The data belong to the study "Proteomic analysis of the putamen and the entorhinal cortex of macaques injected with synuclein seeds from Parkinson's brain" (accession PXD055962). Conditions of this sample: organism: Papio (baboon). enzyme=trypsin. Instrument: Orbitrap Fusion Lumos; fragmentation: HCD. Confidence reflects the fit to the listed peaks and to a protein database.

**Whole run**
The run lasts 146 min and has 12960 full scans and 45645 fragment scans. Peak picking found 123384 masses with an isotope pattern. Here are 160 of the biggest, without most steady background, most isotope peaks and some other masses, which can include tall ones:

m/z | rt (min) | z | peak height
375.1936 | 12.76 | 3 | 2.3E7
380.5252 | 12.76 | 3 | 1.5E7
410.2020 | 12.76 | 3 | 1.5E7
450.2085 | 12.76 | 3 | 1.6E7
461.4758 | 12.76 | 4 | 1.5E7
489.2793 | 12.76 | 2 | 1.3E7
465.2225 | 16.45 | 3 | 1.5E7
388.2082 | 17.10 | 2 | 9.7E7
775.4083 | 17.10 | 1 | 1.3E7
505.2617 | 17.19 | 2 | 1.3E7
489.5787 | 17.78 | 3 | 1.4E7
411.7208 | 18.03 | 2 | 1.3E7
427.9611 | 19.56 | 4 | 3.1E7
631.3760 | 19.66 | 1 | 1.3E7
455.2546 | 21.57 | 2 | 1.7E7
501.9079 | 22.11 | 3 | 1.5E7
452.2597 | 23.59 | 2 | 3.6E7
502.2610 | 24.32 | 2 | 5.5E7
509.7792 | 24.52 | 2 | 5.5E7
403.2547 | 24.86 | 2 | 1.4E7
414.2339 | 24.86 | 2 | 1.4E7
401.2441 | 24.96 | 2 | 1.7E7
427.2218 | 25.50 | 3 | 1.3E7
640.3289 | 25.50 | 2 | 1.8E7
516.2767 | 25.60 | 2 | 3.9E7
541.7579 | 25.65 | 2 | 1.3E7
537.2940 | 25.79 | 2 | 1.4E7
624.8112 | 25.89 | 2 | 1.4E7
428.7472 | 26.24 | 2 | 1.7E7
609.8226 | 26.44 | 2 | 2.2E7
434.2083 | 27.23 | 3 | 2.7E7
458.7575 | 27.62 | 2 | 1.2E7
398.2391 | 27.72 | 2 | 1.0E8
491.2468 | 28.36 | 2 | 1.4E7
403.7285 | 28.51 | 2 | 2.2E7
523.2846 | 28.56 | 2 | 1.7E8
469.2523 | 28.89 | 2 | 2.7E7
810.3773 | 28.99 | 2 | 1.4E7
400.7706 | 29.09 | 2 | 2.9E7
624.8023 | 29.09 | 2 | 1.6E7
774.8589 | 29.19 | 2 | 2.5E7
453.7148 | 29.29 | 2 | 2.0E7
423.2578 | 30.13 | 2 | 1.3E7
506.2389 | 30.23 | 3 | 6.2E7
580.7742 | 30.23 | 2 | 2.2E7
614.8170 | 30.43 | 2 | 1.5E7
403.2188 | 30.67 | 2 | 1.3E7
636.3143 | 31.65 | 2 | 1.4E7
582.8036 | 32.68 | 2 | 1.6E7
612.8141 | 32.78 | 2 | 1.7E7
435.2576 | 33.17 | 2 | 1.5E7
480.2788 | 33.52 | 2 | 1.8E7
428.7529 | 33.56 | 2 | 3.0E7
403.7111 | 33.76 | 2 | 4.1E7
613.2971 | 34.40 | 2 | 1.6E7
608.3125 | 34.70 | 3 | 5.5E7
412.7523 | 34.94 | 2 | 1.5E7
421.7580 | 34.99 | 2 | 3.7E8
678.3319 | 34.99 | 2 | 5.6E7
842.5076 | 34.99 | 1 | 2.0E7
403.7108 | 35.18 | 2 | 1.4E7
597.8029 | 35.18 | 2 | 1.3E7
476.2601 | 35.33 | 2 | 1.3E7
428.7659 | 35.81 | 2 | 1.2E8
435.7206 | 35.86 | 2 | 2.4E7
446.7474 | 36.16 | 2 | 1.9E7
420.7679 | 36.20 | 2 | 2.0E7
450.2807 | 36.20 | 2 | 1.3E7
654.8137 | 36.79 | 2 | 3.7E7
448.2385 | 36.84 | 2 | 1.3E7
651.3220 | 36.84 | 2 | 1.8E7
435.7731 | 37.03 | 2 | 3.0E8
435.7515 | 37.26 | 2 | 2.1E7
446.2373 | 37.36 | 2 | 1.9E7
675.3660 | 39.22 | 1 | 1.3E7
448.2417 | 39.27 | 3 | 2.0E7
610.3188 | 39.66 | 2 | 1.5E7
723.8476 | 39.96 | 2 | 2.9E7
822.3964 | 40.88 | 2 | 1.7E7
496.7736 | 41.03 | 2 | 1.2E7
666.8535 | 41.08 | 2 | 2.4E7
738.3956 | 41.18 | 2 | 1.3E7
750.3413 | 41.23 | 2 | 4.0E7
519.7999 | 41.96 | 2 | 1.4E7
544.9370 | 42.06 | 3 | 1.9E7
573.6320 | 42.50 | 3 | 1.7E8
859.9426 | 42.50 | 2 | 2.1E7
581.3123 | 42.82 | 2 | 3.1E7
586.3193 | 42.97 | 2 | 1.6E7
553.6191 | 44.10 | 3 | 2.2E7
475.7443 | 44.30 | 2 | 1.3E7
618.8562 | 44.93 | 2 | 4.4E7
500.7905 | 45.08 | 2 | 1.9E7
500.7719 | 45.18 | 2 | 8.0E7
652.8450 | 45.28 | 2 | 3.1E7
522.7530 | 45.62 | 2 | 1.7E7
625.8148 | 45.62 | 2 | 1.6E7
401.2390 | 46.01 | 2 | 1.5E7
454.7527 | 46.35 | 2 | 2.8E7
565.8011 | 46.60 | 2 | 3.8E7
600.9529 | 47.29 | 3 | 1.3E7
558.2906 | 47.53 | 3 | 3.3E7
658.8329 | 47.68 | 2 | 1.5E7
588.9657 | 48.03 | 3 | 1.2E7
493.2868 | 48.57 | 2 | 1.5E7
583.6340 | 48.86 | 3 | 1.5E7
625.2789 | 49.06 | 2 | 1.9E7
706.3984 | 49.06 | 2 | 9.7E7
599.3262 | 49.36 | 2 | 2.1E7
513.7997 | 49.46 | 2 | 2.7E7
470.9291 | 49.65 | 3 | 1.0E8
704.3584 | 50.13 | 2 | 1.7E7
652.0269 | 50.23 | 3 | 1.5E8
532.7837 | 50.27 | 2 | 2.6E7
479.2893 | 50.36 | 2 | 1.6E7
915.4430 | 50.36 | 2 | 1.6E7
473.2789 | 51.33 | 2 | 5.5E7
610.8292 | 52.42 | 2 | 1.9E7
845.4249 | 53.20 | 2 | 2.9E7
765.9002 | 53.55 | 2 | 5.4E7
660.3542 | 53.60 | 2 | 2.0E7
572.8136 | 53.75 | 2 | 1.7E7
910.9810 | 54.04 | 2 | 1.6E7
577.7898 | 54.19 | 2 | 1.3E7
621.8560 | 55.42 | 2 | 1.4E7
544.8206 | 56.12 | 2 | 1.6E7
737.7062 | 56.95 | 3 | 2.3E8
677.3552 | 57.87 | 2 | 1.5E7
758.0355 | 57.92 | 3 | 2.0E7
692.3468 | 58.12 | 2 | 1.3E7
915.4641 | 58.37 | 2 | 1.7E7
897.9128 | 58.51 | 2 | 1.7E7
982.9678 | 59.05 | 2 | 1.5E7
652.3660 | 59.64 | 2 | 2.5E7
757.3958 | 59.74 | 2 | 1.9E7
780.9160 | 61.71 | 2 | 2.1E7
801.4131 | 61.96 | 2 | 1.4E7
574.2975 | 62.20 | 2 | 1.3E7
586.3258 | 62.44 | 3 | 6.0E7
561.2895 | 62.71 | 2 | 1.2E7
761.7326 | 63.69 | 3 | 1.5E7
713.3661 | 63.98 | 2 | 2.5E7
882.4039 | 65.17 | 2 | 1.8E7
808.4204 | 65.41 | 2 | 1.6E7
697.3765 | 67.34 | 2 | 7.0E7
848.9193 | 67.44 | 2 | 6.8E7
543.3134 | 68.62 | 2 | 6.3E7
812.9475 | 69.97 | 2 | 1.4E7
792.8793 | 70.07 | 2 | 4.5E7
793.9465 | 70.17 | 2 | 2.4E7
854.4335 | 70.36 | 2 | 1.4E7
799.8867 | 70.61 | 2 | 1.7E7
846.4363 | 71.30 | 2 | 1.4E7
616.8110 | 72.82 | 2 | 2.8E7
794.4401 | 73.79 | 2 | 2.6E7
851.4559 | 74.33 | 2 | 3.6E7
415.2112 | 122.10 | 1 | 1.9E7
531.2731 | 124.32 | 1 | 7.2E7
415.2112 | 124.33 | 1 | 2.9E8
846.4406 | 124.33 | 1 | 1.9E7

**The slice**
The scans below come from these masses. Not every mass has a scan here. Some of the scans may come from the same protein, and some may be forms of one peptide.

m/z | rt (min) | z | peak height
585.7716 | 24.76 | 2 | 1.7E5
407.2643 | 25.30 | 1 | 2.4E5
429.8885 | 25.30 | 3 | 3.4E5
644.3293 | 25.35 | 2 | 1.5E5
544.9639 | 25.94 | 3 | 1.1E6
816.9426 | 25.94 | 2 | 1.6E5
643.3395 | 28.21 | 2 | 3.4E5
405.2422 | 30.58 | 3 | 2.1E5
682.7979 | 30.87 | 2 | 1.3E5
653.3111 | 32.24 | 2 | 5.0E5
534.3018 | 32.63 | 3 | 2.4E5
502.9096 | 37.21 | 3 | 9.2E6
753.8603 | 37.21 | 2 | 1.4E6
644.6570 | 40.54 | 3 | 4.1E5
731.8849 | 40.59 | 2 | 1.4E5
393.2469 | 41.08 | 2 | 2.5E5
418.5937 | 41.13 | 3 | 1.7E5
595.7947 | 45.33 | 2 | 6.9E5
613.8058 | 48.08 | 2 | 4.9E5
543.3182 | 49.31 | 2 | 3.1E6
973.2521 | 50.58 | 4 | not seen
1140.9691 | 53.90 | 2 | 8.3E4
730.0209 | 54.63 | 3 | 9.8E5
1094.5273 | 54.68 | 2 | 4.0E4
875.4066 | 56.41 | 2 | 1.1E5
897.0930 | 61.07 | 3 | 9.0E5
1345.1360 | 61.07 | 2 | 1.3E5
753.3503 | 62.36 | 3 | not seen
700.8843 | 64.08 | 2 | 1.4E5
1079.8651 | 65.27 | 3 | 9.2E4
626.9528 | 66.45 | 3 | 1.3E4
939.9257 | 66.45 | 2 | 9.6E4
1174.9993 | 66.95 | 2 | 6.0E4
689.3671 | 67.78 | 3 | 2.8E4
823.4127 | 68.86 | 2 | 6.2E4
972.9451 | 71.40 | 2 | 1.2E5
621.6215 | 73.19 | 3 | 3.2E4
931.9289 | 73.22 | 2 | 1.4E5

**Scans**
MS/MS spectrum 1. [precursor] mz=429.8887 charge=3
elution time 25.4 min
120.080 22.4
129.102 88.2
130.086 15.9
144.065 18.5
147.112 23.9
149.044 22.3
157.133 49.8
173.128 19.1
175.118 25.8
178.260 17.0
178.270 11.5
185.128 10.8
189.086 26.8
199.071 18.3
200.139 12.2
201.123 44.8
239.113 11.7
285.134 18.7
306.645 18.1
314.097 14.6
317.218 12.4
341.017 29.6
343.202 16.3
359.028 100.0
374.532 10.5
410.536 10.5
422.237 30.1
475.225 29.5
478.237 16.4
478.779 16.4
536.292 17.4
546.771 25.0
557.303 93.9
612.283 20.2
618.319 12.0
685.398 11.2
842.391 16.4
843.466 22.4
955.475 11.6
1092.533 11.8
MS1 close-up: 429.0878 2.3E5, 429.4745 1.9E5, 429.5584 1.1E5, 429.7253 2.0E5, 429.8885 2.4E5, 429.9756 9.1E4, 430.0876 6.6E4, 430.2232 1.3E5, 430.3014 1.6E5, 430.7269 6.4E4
Best match: DTDISAKPEGVR, probability 99%
Protein: Reticulon (RTN1, A0A096NVF6, Papio anubis)
Matched peaks:
ion	m/z
y1	175.118
a2	189.086
b2-H2O	199.071
b3-H2O	314.097
y6^2	343.202
y8^2	422.237
y9^2	478.779
y10^2	536.292
y5	557.303
y6	685.398
y8	843.466
Probably co-isolated: ALVTTHHLMVHGNER (4+), giving b2 185.128, y4 475.225, y5 612.283, y7 842.391, y8 955.475, y9 1092.533

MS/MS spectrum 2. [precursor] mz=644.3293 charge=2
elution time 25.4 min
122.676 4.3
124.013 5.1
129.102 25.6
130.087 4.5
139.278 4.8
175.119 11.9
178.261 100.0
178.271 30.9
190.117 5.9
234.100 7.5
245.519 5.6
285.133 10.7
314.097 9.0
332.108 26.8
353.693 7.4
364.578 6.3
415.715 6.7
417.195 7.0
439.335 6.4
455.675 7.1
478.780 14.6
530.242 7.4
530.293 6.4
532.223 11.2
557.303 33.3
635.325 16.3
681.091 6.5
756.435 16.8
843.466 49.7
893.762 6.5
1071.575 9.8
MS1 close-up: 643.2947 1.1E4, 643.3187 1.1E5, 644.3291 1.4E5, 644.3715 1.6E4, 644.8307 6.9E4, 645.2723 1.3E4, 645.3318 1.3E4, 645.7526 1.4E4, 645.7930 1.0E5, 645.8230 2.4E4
The same neutral mass as scan 1, in a different charge state and at about the same time. The peaks in common include scan 1's y1, y5, y8 and y9^2.
Best match: DTDISAKPEGVR, probability 99%
Protein: Reticulon (RTN1, A0A096NVF6, Papio anubis)
Matched peaks:
ion	m/z
y1	175.119
b3-H2O	314.097
b3	332.108
TDIS internal	417.195
y9^2	478.780
b5	532.223
y5	557.303
precursor-H2O^2	635.325
y7	756.435
y8	843.466
y10	1071.575

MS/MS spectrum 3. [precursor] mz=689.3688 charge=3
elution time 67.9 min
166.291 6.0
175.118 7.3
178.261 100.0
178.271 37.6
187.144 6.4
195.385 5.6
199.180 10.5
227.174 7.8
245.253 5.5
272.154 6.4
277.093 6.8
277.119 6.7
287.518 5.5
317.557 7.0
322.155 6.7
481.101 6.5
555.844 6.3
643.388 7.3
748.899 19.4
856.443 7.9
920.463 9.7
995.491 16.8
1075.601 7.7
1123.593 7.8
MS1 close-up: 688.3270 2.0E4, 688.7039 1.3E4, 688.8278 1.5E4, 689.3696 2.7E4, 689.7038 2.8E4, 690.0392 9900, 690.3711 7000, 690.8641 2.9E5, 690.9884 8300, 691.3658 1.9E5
Best match: LLEVDPYLKPYAVDFQR, probability 90%
Protein: 1,4-alpha-glucan-branching enzyme (GBE1, A0A096NQ25, Papio anubis)
Matched peaks:
ion	m/z
y1	175.118
a2	199.180
b2	227.174
y12^2	748.899
y15^2	920.463
y8	995.491
y9	1123.593

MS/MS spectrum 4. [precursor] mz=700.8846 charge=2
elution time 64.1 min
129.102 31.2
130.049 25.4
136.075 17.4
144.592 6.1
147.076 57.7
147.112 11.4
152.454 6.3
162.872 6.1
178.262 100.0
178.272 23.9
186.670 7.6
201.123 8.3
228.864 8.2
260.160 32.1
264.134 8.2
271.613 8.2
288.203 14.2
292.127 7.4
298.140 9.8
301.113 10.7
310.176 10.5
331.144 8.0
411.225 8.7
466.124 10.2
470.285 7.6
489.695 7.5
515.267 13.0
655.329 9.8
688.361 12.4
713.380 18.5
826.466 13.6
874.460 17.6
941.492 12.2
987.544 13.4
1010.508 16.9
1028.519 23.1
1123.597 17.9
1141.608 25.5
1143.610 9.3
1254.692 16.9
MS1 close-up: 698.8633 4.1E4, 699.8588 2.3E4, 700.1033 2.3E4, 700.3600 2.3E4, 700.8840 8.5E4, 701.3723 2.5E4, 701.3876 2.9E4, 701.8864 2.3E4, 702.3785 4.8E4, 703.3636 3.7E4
Best match: SAKPETVIDSLLQ, probability 99%
Protein: Kinesin-like protein (KIF3A, A0A2I3M0E4, Papio anubis)
Matched peaks:
ion	m/z
y1-NH3	130.049
y1	147.076
y2	260.160
PETVID internal	655.329
b7	713.380
b8	826.466
b9	941.492
b10-H2O	1010.508
b10	1028.519
b11-H2O	1123.597
b11	1141.608
b12	1254.692

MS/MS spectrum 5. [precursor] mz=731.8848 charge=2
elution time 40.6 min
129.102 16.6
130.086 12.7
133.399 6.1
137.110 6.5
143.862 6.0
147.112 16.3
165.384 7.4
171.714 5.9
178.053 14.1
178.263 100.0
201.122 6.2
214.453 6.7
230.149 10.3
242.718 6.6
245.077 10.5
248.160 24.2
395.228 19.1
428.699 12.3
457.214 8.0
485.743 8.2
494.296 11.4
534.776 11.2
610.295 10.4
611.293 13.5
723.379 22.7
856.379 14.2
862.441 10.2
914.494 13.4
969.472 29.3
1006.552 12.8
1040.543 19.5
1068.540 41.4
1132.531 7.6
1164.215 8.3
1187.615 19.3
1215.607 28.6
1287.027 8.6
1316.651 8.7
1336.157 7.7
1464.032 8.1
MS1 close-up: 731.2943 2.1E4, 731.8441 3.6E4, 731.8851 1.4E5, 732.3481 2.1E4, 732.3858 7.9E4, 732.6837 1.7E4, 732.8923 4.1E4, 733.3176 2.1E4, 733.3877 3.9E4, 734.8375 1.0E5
Best match: EGNRPTNSIVFTK, probability 99%
Protein: Glucose-6-phosphate isomerase (GPI, A0A2I3NEH6, Papio anubis)
Matched peaks:
ion	m/z
y1-H2O	129.102
y1-NH3	130.086
y1	147.112
SI internal	201.122
y2-H2O	230.149
y2	248.160
y3	395.228
b8^2	428.699
b4	457.214
y4	494.296
b10^2	534.776
b9	969.472
y9	1006.552
a10	1040.543
b10	1068.540
a11	1187.615
b11	1215.607
b12	1316.651

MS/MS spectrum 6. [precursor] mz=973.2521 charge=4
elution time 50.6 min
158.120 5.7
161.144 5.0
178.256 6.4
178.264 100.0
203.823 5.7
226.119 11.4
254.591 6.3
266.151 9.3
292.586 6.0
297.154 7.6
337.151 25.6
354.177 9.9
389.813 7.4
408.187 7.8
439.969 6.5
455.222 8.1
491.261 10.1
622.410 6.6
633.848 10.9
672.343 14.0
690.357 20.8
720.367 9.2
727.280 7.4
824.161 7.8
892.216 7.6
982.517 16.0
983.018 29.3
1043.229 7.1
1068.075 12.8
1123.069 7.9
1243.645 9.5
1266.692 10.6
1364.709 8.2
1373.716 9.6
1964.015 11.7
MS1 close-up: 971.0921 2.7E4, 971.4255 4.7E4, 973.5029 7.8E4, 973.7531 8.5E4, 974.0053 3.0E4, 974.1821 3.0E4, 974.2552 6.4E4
Best match: QPQAPPAPQQTPSTQAQGLPTQAQATPQHQQQLFLK, probability 60%; else something else, probability 40%
Protein: AP2-associated protein kinase 1 (AAK1, A0A096NY24, Papio anubis), if the peptide is right
Matched peaks:
ion	m/z
b2	226.119
APP internal	266.151
PQA internal	297.154
b3-NH3	337.151
b3	354.177
b4-NH3	408.187
PQQT internal	455.222
PQAPP internal	491.261
y10^2	633.848
b7-H2O	672.343
b7	690.357
y17^2	982.517
y17^2+i	983.018
y10	1266.692
y25-H2O^2	1364.709
y25^2	1373.716
y17	1964.015

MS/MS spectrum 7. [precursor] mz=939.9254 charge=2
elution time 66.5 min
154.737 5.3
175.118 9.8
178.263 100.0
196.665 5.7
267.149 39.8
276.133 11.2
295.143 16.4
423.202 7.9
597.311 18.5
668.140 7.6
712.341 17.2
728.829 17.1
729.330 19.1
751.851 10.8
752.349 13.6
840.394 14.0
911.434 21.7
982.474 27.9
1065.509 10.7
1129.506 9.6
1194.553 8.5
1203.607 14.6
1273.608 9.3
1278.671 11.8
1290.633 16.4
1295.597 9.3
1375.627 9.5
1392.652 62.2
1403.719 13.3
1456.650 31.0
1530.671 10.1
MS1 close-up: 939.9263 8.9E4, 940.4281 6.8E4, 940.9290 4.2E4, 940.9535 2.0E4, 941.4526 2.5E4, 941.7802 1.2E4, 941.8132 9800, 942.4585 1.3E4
Best match: FFQPTEM[+15.9949]AAQDFFQR, probability 99%
Protein: AP-2 complex subunit alpha (AP2A1, A0A2I3LTA7, Papio anubis)
Matched peaks:
ion	m/z
y1	175.118
a2	267.149
b2	295.143
b3	423.202
y4	597.311
y5	712.341
y12^2	728.829
y12^2+i	729.330
y6	840.394
y7	911.434
y8	982.474
y9-CH4SO	1065.509
y9	1129.506
y10-CH4SO	1194.553
y11-CH4SO	1295.597
y12-CH4SO	1392.652
y12	1456.650

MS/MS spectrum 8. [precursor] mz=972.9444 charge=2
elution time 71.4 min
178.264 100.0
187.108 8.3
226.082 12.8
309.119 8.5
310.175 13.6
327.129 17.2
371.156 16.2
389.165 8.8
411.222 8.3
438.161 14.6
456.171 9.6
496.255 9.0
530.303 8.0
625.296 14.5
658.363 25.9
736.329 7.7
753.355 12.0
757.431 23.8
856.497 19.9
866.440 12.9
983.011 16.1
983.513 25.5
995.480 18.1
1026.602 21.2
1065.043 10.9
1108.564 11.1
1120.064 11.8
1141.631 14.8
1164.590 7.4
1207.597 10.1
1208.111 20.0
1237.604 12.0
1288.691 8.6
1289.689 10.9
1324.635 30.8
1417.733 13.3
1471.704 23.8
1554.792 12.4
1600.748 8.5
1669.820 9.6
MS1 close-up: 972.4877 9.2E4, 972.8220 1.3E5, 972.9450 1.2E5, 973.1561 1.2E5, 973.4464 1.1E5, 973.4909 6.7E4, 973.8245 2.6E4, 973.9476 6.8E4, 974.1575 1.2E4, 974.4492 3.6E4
Best match: ENTEFSELELQEWYK, probability 99%
Protein: a variant or close relative of Hippocalcin-like protein 1 (HPCAL1, A0A8I5NF32, Papio anubis)
Matched peaks:
ion	m/z
b2-H2O	226.082
y2	310.175
b3-H2O	327.129
b4-H2O	456.171
y3	496.255
y4	625.296
y5-NH3	736.329
y5	753.355
y6	866.440
y7	995.480
y8	1108.564
y9	1237.604
y10	1324.635
y11	1471.704
y12	1600.748
Probably co-isolated: VSDSISAQYPVVDHEFDAVVVGAGGAGLR (3+), giving b2 187.108, b4 389.165, y6 530.303, y8 658.363, y9 757.431, y10 856.497, y12 1026.602, y13 1141.631, y14 1288.691, y15 1417.733, y16 1554.792, y17 1669.820

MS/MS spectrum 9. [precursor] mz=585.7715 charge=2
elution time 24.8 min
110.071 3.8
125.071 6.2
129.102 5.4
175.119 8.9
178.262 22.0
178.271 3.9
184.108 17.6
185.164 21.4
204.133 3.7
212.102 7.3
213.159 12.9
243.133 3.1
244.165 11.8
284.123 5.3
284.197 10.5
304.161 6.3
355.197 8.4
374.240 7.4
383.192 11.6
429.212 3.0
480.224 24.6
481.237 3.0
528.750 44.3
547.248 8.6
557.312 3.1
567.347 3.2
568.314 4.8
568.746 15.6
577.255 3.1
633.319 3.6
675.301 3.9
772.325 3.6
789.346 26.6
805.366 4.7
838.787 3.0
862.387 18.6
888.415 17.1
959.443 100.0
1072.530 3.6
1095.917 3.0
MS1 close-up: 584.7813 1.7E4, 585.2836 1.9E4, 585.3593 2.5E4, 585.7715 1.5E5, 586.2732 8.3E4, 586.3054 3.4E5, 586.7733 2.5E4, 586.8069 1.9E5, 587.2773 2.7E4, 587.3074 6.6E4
Best match: NPPGGDSLEER, probability 99%
Protein: Cell cycle control protein 50A (TMEM30A, A0A096NYP1, Papio anubis)
Matched peaks:
ion	m/z
y1	175.119
a2	184.108
b2	212.102
LE internal	243.133
y2	304.161
y9^2	480.224
y10^2	528.750
precursor-NH3^2	577.255
y5	633.319
y7	805.366
y8	862.387
y9	959.443

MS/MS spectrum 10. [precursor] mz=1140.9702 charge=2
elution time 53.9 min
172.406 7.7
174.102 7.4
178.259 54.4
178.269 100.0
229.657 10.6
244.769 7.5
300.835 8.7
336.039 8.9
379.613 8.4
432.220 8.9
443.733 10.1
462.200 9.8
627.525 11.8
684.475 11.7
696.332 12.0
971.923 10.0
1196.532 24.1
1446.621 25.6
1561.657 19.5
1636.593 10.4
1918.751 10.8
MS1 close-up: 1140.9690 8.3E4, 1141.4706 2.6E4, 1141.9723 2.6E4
Best match: TM[+15.9949]NDLEDSYGQEWTYEQR, probability 90%
Protein: Sodium/potassium-transporting ATPase subunit alpha (ATP1A2, A0A096ML67, Papio anubis)
Matched peaks:
ion	m/z
y3	432.220
y5	696.332
y9	1196.532
y11	1446.621
y12	1561.657

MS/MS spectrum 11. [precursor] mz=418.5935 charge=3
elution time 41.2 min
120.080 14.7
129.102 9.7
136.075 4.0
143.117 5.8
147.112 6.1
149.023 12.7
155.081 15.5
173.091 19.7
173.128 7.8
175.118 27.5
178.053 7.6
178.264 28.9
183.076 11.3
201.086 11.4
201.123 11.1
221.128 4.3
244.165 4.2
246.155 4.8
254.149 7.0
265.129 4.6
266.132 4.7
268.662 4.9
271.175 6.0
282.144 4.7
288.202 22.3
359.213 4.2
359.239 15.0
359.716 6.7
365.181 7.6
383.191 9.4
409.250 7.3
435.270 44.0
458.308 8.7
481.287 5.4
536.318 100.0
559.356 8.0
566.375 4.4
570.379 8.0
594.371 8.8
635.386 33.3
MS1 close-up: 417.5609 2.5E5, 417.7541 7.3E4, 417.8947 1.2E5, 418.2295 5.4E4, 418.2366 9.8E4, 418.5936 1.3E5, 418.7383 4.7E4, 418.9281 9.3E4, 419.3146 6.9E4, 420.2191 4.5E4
Best match: GIRPGLTTVLAR, probability 99%
Protein: DnaJ homolog subfamily C member 11 (DNAJC11, A0A096NF19, Papio anubis)
Matched peaks:
ion	m/z
a2	143.117
y1	175.118
y2	246.155
y5-H2O^2	271.175
y3	359.239
y4	458.308
b5	481.287
y5	559.356
a6	566.375
b6	594.371

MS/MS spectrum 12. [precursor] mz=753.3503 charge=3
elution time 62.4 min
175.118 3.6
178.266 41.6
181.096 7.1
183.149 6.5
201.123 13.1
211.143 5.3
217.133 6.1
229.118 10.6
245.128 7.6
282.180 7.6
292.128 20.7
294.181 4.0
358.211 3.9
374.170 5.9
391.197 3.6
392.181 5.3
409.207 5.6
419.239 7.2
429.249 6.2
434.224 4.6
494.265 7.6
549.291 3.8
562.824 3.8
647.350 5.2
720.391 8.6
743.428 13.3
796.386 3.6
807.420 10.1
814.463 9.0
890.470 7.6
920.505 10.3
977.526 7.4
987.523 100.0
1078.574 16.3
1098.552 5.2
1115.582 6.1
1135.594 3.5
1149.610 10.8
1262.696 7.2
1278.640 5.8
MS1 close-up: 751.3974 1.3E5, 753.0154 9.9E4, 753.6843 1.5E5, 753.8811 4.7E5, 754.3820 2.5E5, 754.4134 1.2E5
Best match: GENQGQTFTC[+57.0215]GSALSPITDFK, probability 90%
Protein: A-type potassium channel modulatory protein DPP6 (DPP6, A0A2I3LJ98, Papio anubis)
Matched peaks:
ion	m/z
y2	294.181
y3-H2O	391.197
y3-NH3	392.181
y3	409.207
y6	720.391
y7	807.420
y8	920.505
y10	1078.574
y11	1135.594
Probably co-isolated: EVYQPGSVLDFPR (2+), giving y1 175.118, b2 229.118, y3 419.239, y5 647.350, y8 890.470, y9 987.523, y10 1115.582, y11 1278.640

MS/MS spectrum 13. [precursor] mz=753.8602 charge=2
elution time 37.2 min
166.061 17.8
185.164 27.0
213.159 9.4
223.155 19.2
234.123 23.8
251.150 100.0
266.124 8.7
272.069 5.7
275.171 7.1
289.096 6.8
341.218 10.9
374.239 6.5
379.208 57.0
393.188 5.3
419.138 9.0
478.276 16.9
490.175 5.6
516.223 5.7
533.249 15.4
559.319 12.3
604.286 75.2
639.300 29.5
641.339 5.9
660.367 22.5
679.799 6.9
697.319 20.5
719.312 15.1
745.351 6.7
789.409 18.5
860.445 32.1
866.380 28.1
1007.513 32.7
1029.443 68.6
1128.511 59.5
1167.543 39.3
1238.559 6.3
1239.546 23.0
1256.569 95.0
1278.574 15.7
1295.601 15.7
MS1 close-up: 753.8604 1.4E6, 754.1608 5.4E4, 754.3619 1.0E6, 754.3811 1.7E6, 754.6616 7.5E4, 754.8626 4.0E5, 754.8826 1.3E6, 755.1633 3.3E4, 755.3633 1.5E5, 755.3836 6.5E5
Best match: LHQVYFDAPTC[+57.0215]R, probability 99%
Protein: Synaptophysin (SYP, A0A096MN00, Papio anubis)
Matched peaks:
ion	m/z
a2	223.155
b2	251.150
HQ internal	266.124
b3	379.208
b4	478.276
y4-NH3	516.223
y4	533.249
y5	604.286
b5	641.339
y11^2	697.319
y6	719.312
precursor-NH3^2	745.351
y7	866.380
y8	1029.443
y9	1128.511
y10-H2O	1238.559
y10-NH3	1239.546
y10	1256.569

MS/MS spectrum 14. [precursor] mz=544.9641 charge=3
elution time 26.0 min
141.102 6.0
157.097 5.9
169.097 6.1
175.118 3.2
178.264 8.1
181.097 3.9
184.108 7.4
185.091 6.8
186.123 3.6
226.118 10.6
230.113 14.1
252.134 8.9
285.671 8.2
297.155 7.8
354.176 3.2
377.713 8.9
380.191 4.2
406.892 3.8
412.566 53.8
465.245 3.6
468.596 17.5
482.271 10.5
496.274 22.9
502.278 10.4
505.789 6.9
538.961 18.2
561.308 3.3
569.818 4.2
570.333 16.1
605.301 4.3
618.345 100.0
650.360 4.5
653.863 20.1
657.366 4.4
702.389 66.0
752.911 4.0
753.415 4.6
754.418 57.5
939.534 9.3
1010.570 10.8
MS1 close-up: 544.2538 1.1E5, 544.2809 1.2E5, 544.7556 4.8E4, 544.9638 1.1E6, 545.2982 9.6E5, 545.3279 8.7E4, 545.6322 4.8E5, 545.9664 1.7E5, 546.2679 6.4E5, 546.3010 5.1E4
Best match: GATPAPQAGKPSPGLGAR, probability 99%
Protein: Reticulon (RTN1, A0A096NVF6, Papio anubis)
Matched peaks:
ion	m/z
PA-CO internal	141.102
PS-CO internal	157.097
PA internal	169.097
y1	175.118
PS internal	185.091
GK internal	186.123
PQ internal	226.118
b3	230.113
y6^2	285.671
APQ internal	297.155
PQAG internal	354.176
y8^2	377.713
b5-H2O	380.191
PAPQA internal	465.245
y15^3	468.596
PQAGK internal	482.271
y16^3	502.278
y11^2	505.789
precursor-H2O^3	538.961
y12-NH3^2	561.308
y12^2	569.818
y6	570.333
b7-H2O	605.301
y13^2	618.345
y14^2	653.863
y7	657.366
y15^2	702.389
y16^2	752.911
y16^2+i	753.415
y8	754.418
y10	939.534
y11	1010.570

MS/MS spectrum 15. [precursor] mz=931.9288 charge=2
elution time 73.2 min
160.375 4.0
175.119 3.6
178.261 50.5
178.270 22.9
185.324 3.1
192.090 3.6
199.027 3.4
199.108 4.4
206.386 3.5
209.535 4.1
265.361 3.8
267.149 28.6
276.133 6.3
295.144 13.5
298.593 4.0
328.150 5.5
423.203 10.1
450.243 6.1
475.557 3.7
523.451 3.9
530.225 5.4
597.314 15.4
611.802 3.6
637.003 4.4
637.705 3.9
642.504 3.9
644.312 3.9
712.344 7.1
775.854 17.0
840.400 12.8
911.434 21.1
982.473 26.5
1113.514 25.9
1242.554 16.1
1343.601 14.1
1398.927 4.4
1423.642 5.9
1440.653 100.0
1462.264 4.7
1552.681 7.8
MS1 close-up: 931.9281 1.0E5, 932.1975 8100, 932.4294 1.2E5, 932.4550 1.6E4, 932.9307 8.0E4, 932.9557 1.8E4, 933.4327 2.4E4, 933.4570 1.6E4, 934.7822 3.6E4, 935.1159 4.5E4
Compared with scan 7, the neutral mass is about 15.99 Da lighter. Shared peaks include scan 7's b2, b3, y1, y4, y5, y6, y7 and y8. Moved by the same mass: that scan's y9 to 1113.514, y12 to 1440.653.
Best match: FFQPTEMAAQDFFQR, probability 99%
Protein: AP-2 complex subunit alpha (AP2A1, A0A2I3LTA7, Papio anubis)
Matched peaks:
ion	m/z
y1	175.119
PT internal	199.108
a2	267.149
FQ internal	276.133
b2	295.144
PTE internal	328.150
b3	423.203
y3	450.243
PTEMA internal	530.225
y4	597.314
y5	712.344
y13-H2O^2	775.854
y6	840.400
y7	911.434
y8	982.473
y9	1113.514
y10	1242.554
y11	1343.601
y12-NH3	1423.642
y12	1440.653

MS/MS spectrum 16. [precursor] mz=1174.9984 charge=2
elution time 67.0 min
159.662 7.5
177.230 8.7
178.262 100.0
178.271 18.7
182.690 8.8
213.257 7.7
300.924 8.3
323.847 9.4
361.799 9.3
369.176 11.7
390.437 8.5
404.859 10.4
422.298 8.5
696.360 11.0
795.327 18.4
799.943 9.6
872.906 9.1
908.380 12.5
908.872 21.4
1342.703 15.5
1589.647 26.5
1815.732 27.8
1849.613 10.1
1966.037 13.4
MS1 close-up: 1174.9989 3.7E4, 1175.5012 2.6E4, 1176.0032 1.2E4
Best match: DLTGFPEPLNDQDDEDC[+57.0215]VNR, probability 60%; else something else, probability 40%
Protein: Alpha-2-macroglobulin (A0A8I5NIG6, Papio anubis), if the peptide is right
Matched peaks:
ion	m/z
b4-H2O	369.176
y13^2	795.327
y15^2	908.380
y13	1589.647
y15	1815.732

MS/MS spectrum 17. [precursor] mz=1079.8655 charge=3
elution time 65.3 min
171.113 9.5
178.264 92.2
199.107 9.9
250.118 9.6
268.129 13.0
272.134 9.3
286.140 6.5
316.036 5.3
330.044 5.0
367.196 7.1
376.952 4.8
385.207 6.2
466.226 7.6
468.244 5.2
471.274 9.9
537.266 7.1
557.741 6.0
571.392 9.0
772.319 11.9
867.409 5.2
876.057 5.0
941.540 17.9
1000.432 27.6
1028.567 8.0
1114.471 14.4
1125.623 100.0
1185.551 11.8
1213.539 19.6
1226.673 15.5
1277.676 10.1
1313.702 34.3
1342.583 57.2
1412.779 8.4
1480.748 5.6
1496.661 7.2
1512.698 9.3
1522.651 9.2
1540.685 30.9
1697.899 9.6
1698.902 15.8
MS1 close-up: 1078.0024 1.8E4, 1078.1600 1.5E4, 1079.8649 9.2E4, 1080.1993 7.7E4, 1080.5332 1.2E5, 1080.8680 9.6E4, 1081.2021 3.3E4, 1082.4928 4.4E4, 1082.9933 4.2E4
Best match: RDPSSNDIN[+0.9840]GGVEPTPSTVSTPSPSADLLGLR, probability 85%; else something else, probability 15%
Protein: AP-2 complex subunit alpha (AP2A1, A0A2I3LTA7, Papio anubis)
Matched peaks:
ion	m/z
LG internal	171.113
PT internal	199.107
b2	272.134
IN[+0.9840]G internal	286.140
PSTV internal	385.207
y9^2	471.274
b11^2	557.741
y5	571.392
b7	772.319
y9	941.540
b9	1000.432
y10	1028.567
b11	1114.471
y11	1125.623
a12	1185.551
b12	1213.539
y12	1226.673
y13	1313.702
b13	1342.583
y14	1412.779
a15	1512.698
b15	1540.685
y17	1697.899
y17+i	1698.902

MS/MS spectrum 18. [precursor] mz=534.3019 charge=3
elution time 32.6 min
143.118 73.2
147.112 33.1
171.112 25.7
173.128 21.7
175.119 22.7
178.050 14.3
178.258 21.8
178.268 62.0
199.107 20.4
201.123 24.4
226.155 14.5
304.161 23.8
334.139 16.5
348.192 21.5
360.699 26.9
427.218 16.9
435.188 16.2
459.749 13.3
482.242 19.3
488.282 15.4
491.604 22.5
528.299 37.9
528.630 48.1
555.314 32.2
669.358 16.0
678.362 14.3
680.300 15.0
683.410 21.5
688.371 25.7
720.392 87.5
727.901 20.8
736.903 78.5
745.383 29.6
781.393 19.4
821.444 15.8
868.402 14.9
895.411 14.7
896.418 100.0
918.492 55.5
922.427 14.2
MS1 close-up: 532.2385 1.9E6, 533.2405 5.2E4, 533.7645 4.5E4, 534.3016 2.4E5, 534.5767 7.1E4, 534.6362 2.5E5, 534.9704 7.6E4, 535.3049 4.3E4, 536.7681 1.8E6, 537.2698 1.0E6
Best match: KPTLDKPTPETFVK, probability 99%
Protein: Very-long-chain 3-oxoacyl-CoA reductase (HSD17B12, A0A096N4Y8, Papio anubis)
Matched peaks:
ion	m/z
y1	147.112
PT-CO internal	171.112
PT internal	199.107
b2	226.155
TFV internal	348.192
y6^2	360.699
PTLD internal	427.218
y8^2	459.749
y13^3	491.604
precursor-H2O^3	528.299
precursor-NH3^3	528.630
b5	555.314
b12-H2O^2	669.358
b12^2	678.362
b6	683.410
y12^2	688.371
y6	720.392
b13^2	727.901
y13^2	736.903
y7	821.444
y8	918.492

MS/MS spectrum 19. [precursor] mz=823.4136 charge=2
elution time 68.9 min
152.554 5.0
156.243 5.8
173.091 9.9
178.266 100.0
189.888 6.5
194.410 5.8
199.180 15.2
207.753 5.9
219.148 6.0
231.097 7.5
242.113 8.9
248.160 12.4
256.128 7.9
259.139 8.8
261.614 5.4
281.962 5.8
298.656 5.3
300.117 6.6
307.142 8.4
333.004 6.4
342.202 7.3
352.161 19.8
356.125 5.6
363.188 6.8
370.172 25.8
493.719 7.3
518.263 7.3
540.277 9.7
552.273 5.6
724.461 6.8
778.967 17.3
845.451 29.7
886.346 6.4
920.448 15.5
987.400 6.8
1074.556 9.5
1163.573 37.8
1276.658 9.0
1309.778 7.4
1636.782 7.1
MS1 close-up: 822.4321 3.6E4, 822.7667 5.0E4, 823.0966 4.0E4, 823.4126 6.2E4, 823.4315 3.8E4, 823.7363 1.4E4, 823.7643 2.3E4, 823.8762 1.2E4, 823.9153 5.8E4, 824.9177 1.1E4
Best match: [+27.9949]-VNQIGSVTEAIQAC[+57.0215]K, probability 35%; else something else, probability 65%
Protein: phosphopyruvate hydratase (ENO2, A0A096MTX5, Papio anubis), if the peptide is right
Matched peaks:
ion	m/z
b2	242.113
y2	307.142
b3-H2O	352.161
b3	370.172
b5	540.277
y8	920.448
y11	1163.573
y12	1276.658

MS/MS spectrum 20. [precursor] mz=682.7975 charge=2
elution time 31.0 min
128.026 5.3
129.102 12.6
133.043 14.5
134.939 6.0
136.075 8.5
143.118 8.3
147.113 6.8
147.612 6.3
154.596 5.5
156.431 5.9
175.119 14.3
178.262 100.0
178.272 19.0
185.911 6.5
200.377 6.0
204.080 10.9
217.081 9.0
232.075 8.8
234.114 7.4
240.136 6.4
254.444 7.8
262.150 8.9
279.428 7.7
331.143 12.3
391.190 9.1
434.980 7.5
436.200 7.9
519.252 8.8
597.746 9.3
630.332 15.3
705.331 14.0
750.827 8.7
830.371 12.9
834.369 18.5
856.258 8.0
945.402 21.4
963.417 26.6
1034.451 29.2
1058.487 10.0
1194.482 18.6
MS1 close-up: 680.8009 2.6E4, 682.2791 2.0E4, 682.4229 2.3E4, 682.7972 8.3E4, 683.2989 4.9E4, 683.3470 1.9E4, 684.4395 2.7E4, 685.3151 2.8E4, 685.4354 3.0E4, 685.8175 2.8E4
Best match: VAC[+57.0215]AEEWQESR, probability 99%
Protein: TIP41-like protein (TIPRL, A0A096N0J9, Papio anubis)
Matched peaks:
ion	m/z
immonium C(cam)	133.043
a2	143.118
y1	175.119
y2	262.150
b3	331.143
y3	391.190
y4	519.252
y9^2	597.746
y5	705.331
y6	834.369
y7-H2O	945.402
y7	963.417
y8	1034.451
y9	1194.482

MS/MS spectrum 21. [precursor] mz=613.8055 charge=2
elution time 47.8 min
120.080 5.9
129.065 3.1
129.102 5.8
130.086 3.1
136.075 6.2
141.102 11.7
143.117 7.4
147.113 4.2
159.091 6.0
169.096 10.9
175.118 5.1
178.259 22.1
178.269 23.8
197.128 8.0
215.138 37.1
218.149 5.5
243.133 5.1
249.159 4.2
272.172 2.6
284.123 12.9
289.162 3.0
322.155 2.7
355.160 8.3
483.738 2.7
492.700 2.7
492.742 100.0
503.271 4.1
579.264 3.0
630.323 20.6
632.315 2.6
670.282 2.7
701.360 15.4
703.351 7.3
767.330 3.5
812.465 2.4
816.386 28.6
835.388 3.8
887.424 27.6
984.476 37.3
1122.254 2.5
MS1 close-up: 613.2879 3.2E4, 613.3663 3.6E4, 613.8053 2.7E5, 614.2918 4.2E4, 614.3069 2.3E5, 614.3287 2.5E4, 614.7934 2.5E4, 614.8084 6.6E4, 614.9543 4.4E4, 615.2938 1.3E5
Best match: EIPADAPWEAK, probability 99%
Protein: Amine oxidase (MAOA, A0A096P0Q6, Papio anubis)
Matched peaks:
ion	m/z
y1-H2O	129.102
y1-NH3	130.086
PA-CO internal	141.102
y1	147.113
immonium W	159.091
PA internal	169.096
a2	215.138
y2	218.149
b2	243.133
PAD internal	284.123
PADA internal	355.160
y9-H2O^2	483.738
y9^2	492.742
y5	630.323
y6	701.360
y7	816.386
y8	887.424
y9	984.476

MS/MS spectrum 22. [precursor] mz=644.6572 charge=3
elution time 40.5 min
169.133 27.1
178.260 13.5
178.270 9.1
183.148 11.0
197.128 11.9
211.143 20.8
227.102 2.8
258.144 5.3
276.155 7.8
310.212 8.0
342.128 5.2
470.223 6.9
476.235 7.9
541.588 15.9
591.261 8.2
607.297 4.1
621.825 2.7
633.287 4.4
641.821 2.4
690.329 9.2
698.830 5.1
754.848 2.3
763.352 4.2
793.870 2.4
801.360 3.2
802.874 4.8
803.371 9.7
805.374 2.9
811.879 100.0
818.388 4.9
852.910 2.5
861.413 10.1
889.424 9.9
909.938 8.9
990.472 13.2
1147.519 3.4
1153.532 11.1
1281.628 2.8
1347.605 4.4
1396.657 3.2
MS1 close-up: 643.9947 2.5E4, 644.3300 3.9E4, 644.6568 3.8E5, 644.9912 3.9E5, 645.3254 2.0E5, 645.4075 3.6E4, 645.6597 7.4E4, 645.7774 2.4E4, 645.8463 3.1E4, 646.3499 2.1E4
Best match: IPVPEDKYTAQVDAEEK, probability 99%
Protein: ATP synthase peripheral stalk subunit d, mitochondrial (A0A096NEG4, Papio anubis)
Matched peaks:
ion	m/z
PV-CO internal	169.133
a2	183.148
PV internal	197.128
b2	211.143
PE internal	227.102
y2-H2O	258.144
y2	276.155
b3	310.212
PED internal	342.128
PEDK internal	470.223
y4	476.235
y14^3	541.588
y5	591.261
b11^2	621.825
PEDKY internal	633.287
y6	690.329
y12^2	698.830
y13^2	763.352
y7-NH3	801.360
y14-H2O^2	802.874
y14-NH3^2	803.371
y14^2	811.879
y7	818.388
y15^2	861.413
y8	889.424
y16^2	909.938
y9	990.472
y10	1153.532
y11	1281.628
y12	1396.657

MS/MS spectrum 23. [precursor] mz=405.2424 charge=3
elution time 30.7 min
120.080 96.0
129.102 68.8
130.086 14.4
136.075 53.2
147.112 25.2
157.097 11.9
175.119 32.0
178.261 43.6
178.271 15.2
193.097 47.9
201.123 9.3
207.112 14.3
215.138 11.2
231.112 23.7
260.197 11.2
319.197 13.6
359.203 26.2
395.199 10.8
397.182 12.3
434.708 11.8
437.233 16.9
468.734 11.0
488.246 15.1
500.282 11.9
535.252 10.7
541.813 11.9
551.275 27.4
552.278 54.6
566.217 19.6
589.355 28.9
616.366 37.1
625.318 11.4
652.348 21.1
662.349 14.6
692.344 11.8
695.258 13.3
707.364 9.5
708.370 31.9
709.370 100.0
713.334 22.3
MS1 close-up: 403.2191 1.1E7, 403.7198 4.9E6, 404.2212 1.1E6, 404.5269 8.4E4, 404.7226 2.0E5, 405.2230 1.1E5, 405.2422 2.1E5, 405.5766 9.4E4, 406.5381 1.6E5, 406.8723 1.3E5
Best match: IQDKLPTVTAK, probability 90%
Protein: A-type potassium channel modulatory protein DPP6 (DPP6, A0A2I3LJ98, Papio anubis)
Matched peaks:
ion	m/z
y1-H2O	129.102
y1-NH3	130.086
y1	147.112
y2-NH3	201.123
y3	319.197
y10-H2O^2	541.813
y6	616.366

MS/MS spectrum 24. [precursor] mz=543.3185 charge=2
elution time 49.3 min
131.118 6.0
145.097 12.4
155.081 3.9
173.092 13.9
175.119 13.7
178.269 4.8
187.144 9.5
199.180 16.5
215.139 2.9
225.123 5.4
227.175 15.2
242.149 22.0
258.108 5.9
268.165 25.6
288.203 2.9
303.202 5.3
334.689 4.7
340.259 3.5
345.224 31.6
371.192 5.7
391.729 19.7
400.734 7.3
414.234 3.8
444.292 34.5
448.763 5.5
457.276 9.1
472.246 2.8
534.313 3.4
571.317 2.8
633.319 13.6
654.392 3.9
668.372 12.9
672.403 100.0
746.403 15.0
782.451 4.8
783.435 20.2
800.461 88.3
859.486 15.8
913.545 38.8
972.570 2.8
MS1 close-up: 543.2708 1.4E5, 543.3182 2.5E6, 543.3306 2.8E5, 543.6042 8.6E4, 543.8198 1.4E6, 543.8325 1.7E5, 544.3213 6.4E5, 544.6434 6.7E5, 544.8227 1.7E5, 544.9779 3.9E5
Best match: ATLQEVVGIR, probability 99%
Protein: Immunoglobulin superfamily member 8 (IGSF8, A0A8I5N8E1, Papio anubis)
Matched peaks:
ion	m/z
a2	145.097
b2-H2O	155.081
b2	173.092
y1	175.119
TL-CO internal	187.144
TL internal	215.139
LQ internal	242.149
QE internal	258.108
b3-H2O	268.165
y2	288.203
y3	345.224
LQE internal	371.192
y7-H2O^2	391.729
y7^2	400.734
b4	414.234
y4	444.292
y8-NH3^2	448.763
y8^2	457.276
precursor-H2O^2	534.313
y6-H2O	654.392
y6	672.403
y7-H2O	782.451
y7-NH3	783.435
y7	800.461
y8	913.545
Probably co-isolated: ILIIGESGVGK (2+), giving b2 227.175, y3 303.202, b3 340.259, y7 633.319, y8 746.403, y9 859.486, y10 972.570

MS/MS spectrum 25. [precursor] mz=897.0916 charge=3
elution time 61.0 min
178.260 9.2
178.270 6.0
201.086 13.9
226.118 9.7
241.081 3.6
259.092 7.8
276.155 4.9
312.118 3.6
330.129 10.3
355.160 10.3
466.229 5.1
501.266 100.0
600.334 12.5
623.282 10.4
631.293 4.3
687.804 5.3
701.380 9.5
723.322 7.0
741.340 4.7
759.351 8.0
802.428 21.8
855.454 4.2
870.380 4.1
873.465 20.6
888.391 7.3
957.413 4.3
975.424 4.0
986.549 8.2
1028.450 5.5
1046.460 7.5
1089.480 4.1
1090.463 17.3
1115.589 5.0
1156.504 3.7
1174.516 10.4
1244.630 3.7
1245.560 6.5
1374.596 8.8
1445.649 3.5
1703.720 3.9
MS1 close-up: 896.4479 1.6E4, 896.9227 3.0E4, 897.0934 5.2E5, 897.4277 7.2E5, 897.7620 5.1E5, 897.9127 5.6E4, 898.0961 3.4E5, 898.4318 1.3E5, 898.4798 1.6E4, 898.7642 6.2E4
Best match: IGTETEGAESAQAEAEELATTVPQEK, probability 99%
Protein: Amphiphysin (AMPH, A0A8I5NPU8, Papio anubis)
Matched peaks:
ion	m/z
AE internal	201.086
PQ internal	226.118
EE-H2O internal	241.081
EE internal	259.092
y2	276.155
EAE-H2O internal	312.118
EAE internal	330.129
PQE internal	355.160
y4	501.266
y5	600.334
b6	631.293
y6	701.380
b8-H2O	741.340
b8	759.351
y7	802.428
y8-H2O	855.454
b9-H2O	870.380
y8	873.465
b9	888.391
b10-H2O	957.413
b10	975.424
y9	986.549
b11-H2O	1028.450
b11	1046.460
y10	1115.589
b12-H2O	1156.504
b12	1174.516
y11	1244.630
b13	1245.560
b14	1374.596
b17	1703.720

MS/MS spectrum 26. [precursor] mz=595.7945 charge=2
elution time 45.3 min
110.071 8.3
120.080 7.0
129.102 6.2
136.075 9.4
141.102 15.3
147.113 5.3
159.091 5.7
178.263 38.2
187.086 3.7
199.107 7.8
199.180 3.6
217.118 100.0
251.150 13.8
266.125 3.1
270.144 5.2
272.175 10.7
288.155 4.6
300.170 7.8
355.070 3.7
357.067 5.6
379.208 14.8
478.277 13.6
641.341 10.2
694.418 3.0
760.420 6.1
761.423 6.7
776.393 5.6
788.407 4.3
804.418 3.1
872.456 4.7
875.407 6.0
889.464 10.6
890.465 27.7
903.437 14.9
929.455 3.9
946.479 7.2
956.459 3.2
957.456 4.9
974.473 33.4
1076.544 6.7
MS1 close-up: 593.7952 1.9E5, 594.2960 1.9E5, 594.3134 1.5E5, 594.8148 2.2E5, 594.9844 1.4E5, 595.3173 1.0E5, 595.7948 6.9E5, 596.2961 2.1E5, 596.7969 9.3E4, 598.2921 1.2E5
Against scan 13, this peptide measures about 316.13 Da lighter. Recurring here: that scan's b2, b3, b4 and b5. Moved by the same mass: scan 13's y4 to 217.118 (y2 here), y5 to 288.155 (y3 here).
Best match: LHQVYFDAPT, probability 99%
Protein: Synaptophysin (SYP, A0A096MN00, Papio anubis)
Matched peaks:
ion	m/z
immonium H	110.071
immonium F	120.080
immonium Y	136.075
y2-H2O	199.107
y2	217.118
b2	251.150
HQ internal	266.125
y3-H2O	270.144
y3	288.155
b3	379.208
b4	478.277
b5	641.341
b6	788.407
b7	903.437
a8	946.479
b8-H2O	956.459
b8	974.473

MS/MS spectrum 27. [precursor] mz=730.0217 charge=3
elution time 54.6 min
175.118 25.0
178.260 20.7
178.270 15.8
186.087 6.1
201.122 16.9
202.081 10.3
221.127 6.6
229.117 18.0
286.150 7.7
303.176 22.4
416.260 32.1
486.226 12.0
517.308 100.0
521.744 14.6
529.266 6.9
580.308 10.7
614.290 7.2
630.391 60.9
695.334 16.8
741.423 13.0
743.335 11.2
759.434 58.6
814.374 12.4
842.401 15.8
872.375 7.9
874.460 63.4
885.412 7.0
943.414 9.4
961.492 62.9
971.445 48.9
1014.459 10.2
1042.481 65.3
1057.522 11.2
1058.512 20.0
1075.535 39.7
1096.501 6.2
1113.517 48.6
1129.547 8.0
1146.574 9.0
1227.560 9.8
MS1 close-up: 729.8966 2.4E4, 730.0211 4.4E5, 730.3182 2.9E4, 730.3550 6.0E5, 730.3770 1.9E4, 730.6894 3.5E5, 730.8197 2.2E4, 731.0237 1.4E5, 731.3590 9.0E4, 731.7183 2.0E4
Best match: VETLHDFEAANSDELTLQR, probability 99%
Protein: Amphiphysin (AMPH, A0A8I5NPU8, Papio anubis)
Matched peaks:
ion	m/z
y1	175.118
AN internal	186.087
a2	201.122
NS internal	202.081
b2	229.117
y2-NH3	286.150
y2	303.176
y3	416.260
b8^2	486.226
y4	517.308
b9^2	521.744
y9-H2O^2	529.266
b5	580.308
b11^2	614.290
y5	630.391
b6	695.334
y6-H2O	741.423
y6	759.434
b7	842.401
y7	874.460
y8	961.492
b8	971.445
b9	1042.481
y9-H2O	1057.522
y9-NH3	1058.512
y9	1075.535
b10	1113.517
y10-NH3	1129.547
y10	1146.574
b11	1227.560

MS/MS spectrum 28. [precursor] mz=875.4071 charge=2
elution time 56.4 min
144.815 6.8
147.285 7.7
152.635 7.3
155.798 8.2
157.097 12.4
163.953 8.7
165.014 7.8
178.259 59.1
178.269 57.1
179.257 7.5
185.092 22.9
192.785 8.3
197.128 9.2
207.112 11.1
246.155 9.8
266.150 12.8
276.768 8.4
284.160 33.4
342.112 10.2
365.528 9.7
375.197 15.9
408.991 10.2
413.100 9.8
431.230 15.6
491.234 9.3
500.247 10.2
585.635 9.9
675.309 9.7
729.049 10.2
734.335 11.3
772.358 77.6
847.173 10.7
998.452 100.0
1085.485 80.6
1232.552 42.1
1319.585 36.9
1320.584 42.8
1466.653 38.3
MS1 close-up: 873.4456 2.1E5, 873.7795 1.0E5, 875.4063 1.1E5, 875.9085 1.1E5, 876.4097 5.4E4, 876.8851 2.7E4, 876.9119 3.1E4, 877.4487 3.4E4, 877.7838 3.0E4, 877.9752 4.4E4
Best match: SPVFSFSPEPGAGDEAR, probability 99%
Protein: BR serine/threonine kinase 1 (BRSK1, A0A0A0MVT9, Papio anubis)
Matched peaks:
ion	m/z
a2	157.097
b2	185.092
PV internal	197.128
y2	246.155
b3-H2O	266.150
b3	284.160
y3	375.197
b4	431.230
b5-H2O	500.247
y7	675.309
y8	772.358
y10	998.452
y11	1085.485
y12	1232.552
y13	1319.585
y13+i	1320.584
y14	1466.653

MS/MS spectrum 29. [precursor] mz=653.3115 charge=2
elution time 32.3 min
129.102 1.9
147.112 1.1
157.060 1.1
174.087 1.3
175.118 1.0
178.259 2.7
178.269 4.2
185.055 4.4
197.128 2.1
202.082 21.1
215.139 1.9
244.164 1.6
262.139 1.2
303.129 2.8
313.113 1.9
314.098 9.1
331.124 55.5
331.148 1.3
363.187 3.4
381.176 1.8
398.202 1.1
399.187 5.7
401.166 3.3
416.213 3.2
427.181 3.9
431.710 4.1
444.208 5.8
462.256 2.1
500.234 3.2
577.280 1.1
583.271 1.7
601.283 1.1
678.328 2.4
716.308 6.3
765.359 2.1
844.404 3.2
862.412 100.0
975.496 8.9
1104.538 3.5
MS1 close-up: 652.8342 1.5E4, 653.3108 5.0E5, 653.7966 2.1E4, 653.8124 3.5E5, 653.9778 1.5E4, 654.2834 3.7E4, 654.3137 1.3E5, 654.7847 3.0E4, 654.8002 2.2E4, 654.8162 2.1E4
Best match: SNEIPSTDVTDK, probability 99%
Protein: Tyrosine-protein kinase receptor (NTRK2, A0A2I3MH64, Papio anubis)
Matched peaks:
ion	m/z
y1-H2O	129.102
y1	147.112
a2	174.087
b2-NH3	185.055
b2	202.082
y2	262.139
a3	303.129
b3-H2O	313.113
b3-NH3	314.098
b3	331.124
y3	363.187
PSTD internal	401.166
a4	416.213
b4-NH3	427.181
y8^2	431.710
b4	444.208
y4	462.256
PSTDV internal	500.234
y5	577.280
y11-NH3^2	601.283
y6	678.328
y7	765.359
y8-H2O	844.404
y8	862.412
y9	975.496
y10	1104.538

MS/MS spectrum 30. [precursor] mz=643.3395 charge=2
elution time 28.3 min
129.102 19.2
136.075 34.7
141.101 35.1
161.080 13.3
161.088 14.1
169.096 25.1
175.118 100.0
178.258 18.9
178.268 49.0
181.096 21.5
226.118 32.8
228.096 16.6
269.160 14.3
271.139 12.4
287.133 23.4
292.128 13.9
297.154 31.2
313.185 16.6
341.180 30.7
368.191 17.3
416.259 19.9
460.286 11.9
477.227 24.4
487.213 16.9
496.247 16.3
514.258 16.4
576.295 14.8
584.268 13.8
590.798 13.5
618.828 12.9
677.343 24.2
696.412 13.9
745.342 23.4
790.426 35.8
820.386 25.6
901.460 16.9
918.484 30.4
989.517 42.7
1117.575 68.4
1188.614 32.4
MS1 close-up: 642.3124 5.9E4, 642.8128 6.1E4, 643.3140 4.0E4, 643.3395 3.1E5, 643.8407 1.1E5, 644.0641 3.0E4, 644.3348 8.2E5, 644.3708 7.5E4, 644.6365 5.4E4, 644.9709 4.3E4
Best match: PAGAAQLTVNSEK, probability 99%
Protein: AP-3 complex subunit beta (AP3B2, A0A2I3N6W2, Papio anubis)
Matched peaks:
ion	m/z
y1-H2O	129.102
a2	141.101
b2	169.096
b3	226.118
a4	269.160
AAQ internal	271.139
b4	297.154
AQL internal	313.185
b5	368.191
y4	477.227
b6	496.247
y5	576.295
y6	677.343
y7	790.426
y8-NH3	901.460
y8	918.484
y9	989.517
y11	1117.575
y12	1188.614

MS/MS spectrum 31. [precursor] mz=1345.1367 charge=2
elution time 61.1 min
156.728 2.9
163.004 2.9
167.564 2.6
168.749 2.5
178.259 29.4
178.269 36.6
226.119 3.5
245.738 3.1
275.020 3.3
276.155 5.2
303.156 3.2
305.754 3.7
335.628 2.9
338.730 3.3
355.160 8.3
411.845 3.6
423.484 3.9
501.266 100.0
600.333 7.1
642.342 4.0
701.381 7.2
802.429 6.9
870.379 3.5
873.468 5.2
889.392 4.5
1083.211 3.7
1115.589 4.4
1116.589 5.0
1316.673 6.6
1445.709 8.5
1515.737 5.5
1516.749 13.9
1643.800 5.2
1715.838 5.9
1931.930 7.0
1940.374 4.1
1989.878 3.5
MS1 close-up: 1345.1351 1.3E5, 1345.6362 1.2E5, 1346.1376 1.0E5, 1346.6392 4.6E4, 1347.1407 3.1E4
The same neutral mass as scan 25, at another charge and at about the same time. Recurring here: that scan's y2, y4, y5, y6, y7, y8 and y10.
Best match: IGTETEGAESAQAEAEELATTVPQEK, probability 90%
Protein: Amphiphysin (AMPH, A0A8I5NPU8, Papio anubis)
Matched peaks:
ion	m/z
PQ internal	226.119
y2	276.155
PQE internal	355.160
y4	501.266
y5	600.333
y6	701.381
y7	802.429
b9-H2O	870.379
y8	873.468
y10	1115.589
y10+i	1116.589
y14	1515.737
y15	1643.800

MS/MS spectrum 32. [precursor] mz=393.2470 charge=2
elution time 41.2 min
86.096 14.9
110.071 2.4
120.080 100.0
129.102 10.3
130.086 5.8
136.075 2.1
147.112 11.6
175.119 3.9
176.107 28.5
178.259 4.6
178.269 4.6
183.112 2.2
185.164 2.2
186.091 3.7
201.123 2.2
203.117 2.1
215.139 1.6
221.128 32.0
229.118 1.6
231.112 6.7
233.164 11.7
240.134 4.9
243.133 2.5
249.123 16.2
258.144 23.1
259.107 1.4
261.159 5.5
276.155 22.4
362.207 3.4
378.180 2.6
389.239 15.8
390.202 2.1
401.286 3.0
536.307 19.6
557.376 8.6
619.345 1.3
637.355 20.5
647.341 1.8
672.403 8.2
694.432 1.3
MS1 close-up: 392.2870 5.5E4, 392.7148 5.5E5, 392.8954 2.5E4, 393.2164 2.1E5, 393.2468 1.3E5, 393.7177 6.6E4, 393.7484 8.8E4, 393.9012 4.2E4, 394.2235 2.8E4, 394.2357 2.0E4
Best match: IDGVLIR, probability 95%
Protein: TIP41-like protein (TIPRL, A0A096N0J9, Papio anubis)
Matched peaks:
ion	m/z
immonium L/I	86.096
y1	175.119
a2	201.123
b2	229.118
a3	258.144
y3	401.286
y5	557.376
y6	672.403

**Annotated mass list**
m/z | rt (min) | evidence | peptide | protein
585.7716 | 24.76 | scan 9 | NPPGGDSLEER | TMEM30A
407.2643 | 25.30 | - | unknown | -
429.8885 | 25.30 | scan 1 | DTDISAKPEGVR | RTN1
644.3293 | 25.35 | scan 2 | DTDISAKPEGVR | RTN1
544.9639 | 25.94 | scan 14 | GATPAPQAGKPSPGLGAR | RTN1
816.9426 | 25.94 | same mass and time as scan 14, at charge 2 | GATPAPQAGKPSPGLGAR | RTN1
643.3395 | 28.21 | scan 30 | PAGAAQLTVNSEK | AP3B2
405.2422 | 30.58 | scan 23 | IQDKLPTVTAK | DPP6
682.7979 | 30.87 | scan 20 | VAC[+57.0215]AEEWQESR | TIPRL
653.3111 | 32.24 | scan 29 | SNEIPSTDVTDK | NTRK2
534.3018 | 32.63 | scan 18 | KPTLDKPTPETFVK | HSD17B12
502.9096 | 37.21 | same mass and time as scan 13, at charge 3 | LHQVYFDAPTC[+57.0215]R | SYP
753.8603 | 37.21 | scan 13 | LHQVYFDAPTC[+57.0215]R | SYP
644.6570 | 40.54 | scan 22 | IPVPEDKYTAQVDAEEK | ATP synthase peripheral stalk subunit d, mitochondrial (A0A096NEG4)
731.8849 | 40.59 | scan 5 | EGNRPTNSIVFTK | GPI
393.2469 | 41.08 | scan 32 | IDGVLIR | TIPRL
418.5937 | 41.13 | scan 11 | GIRPGLTTVLAR | DNAJC11
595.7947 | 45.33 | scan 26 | LHQVYFDAPT | SYP
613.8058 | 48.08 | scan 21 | EIPADAPWEAK | MAOA
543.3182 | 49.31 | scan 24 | ATLQEVVGIR | IGSF8
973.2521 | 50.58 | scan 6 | QPQAPPAPQQTPSTQAQGLPTQAQATPQHQQQLFLK (uncertain) | AAK1, if the peptide is right
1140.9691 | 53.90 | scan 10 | TM[+15.9949]NDLEDSYGQEWTYEQR | ATP1A2
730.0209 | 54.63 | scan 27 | VETLHDFEAANSDELTLQR | AMPH
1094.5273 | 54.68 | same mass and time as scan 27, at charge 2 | VETLHDFEAANSDELTLQR | AMPH
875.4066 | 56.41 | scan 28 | SPVFSFSPEPGAGDEAR | BRSK1
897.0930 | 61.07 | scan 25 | IGTETEGAESAQAEAEELATTVPQEK | AMPH
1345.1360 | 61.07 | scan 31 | IGTETEGAESAQAEAEELATTVPQEK | AMPH
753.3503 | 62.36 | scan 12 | GENQGQTFTC[+57.0215]GSALSPITDFK | DPP6
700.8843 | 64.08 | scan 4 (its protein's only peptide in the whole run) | SAKPETVIDSLLQ | KIF3A (rests on one peptide)
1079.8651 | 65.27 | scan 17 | RDPSSNDIN[+0.9840]GGVEPTPSTVSTPSPSADLLGLR | AP2A1
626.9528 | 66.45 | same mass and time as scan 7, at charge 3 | FFQPTEM[+15.9949]AAQDFFQR | AP2A1
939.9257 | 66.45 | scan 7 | FFQPTEM[+15.9949]AAQDFFQR | AP2A1
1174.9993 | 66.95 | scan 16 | DLTGFPEPLNDQDDEDC[+57.0215]VNR (uncertain) | Alpha-2-macroglobulin (A0A8I5NIG6), if the peptide is right
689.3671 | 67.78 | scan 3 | LLEVDPYLKPYAVDFQR | GBE1
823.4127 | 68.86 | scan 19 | [+27.9949]-VNQIGSVTEAIQAC[+57.0215]K (only a guess) | ENO2, if the peptide is right
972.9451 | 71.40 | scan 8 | ENTEFSELELQEWYK | a variant or close relative of HPCAL1
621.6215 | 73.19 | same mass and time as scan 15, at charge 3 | FFQPTEMAAQDFFQR | AP2A1
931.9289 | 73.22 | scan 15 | FFQPTEMAAQDFFQR | AP2A1

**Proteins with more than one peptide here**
- Scans 1, 2 and 14: 2 peptides of Reticulon (RTN1, A0A096NVF6, Papio anubis). These scans cover residues 37-54 and 226-237 of its 776 residues.
- Scans 7, 15 and 17: 2 peptides of AP-2 complex subunit alpha (AP2A1, A0A2I3LTA7, Papio anubis). These scans cover residues 633-664 and 864-878 of its 977 residues.
- Scans 12 and 23: 2 peptides of A-type potassium channel modulatory protein DPP6 (DPP6, A0A2I3LJ98, Papio anubis). These scans cover residues 664-684 and 787-797 of its 803 residues.
- Scans 13 and 26: 2 peptides of Synaptophysin (SYP, A0A096MN00, Papio anubis). These scans cover residues 77-88 of its 313 residues.
- Scans 20 and 32: 2 peptides of TIP41-like protein (TIPRL, A0A096N0J9, Papio anubis). These scans cover residues 85-95 and 189-195 of its 272 residues.
- Scans 25, 27 and 31: 2 peptides of Amphiphysin (AMPH, A0A8I5NPU8, Papio anubis). These scans cover residues 686-711 and 800-818 of its 868 residues.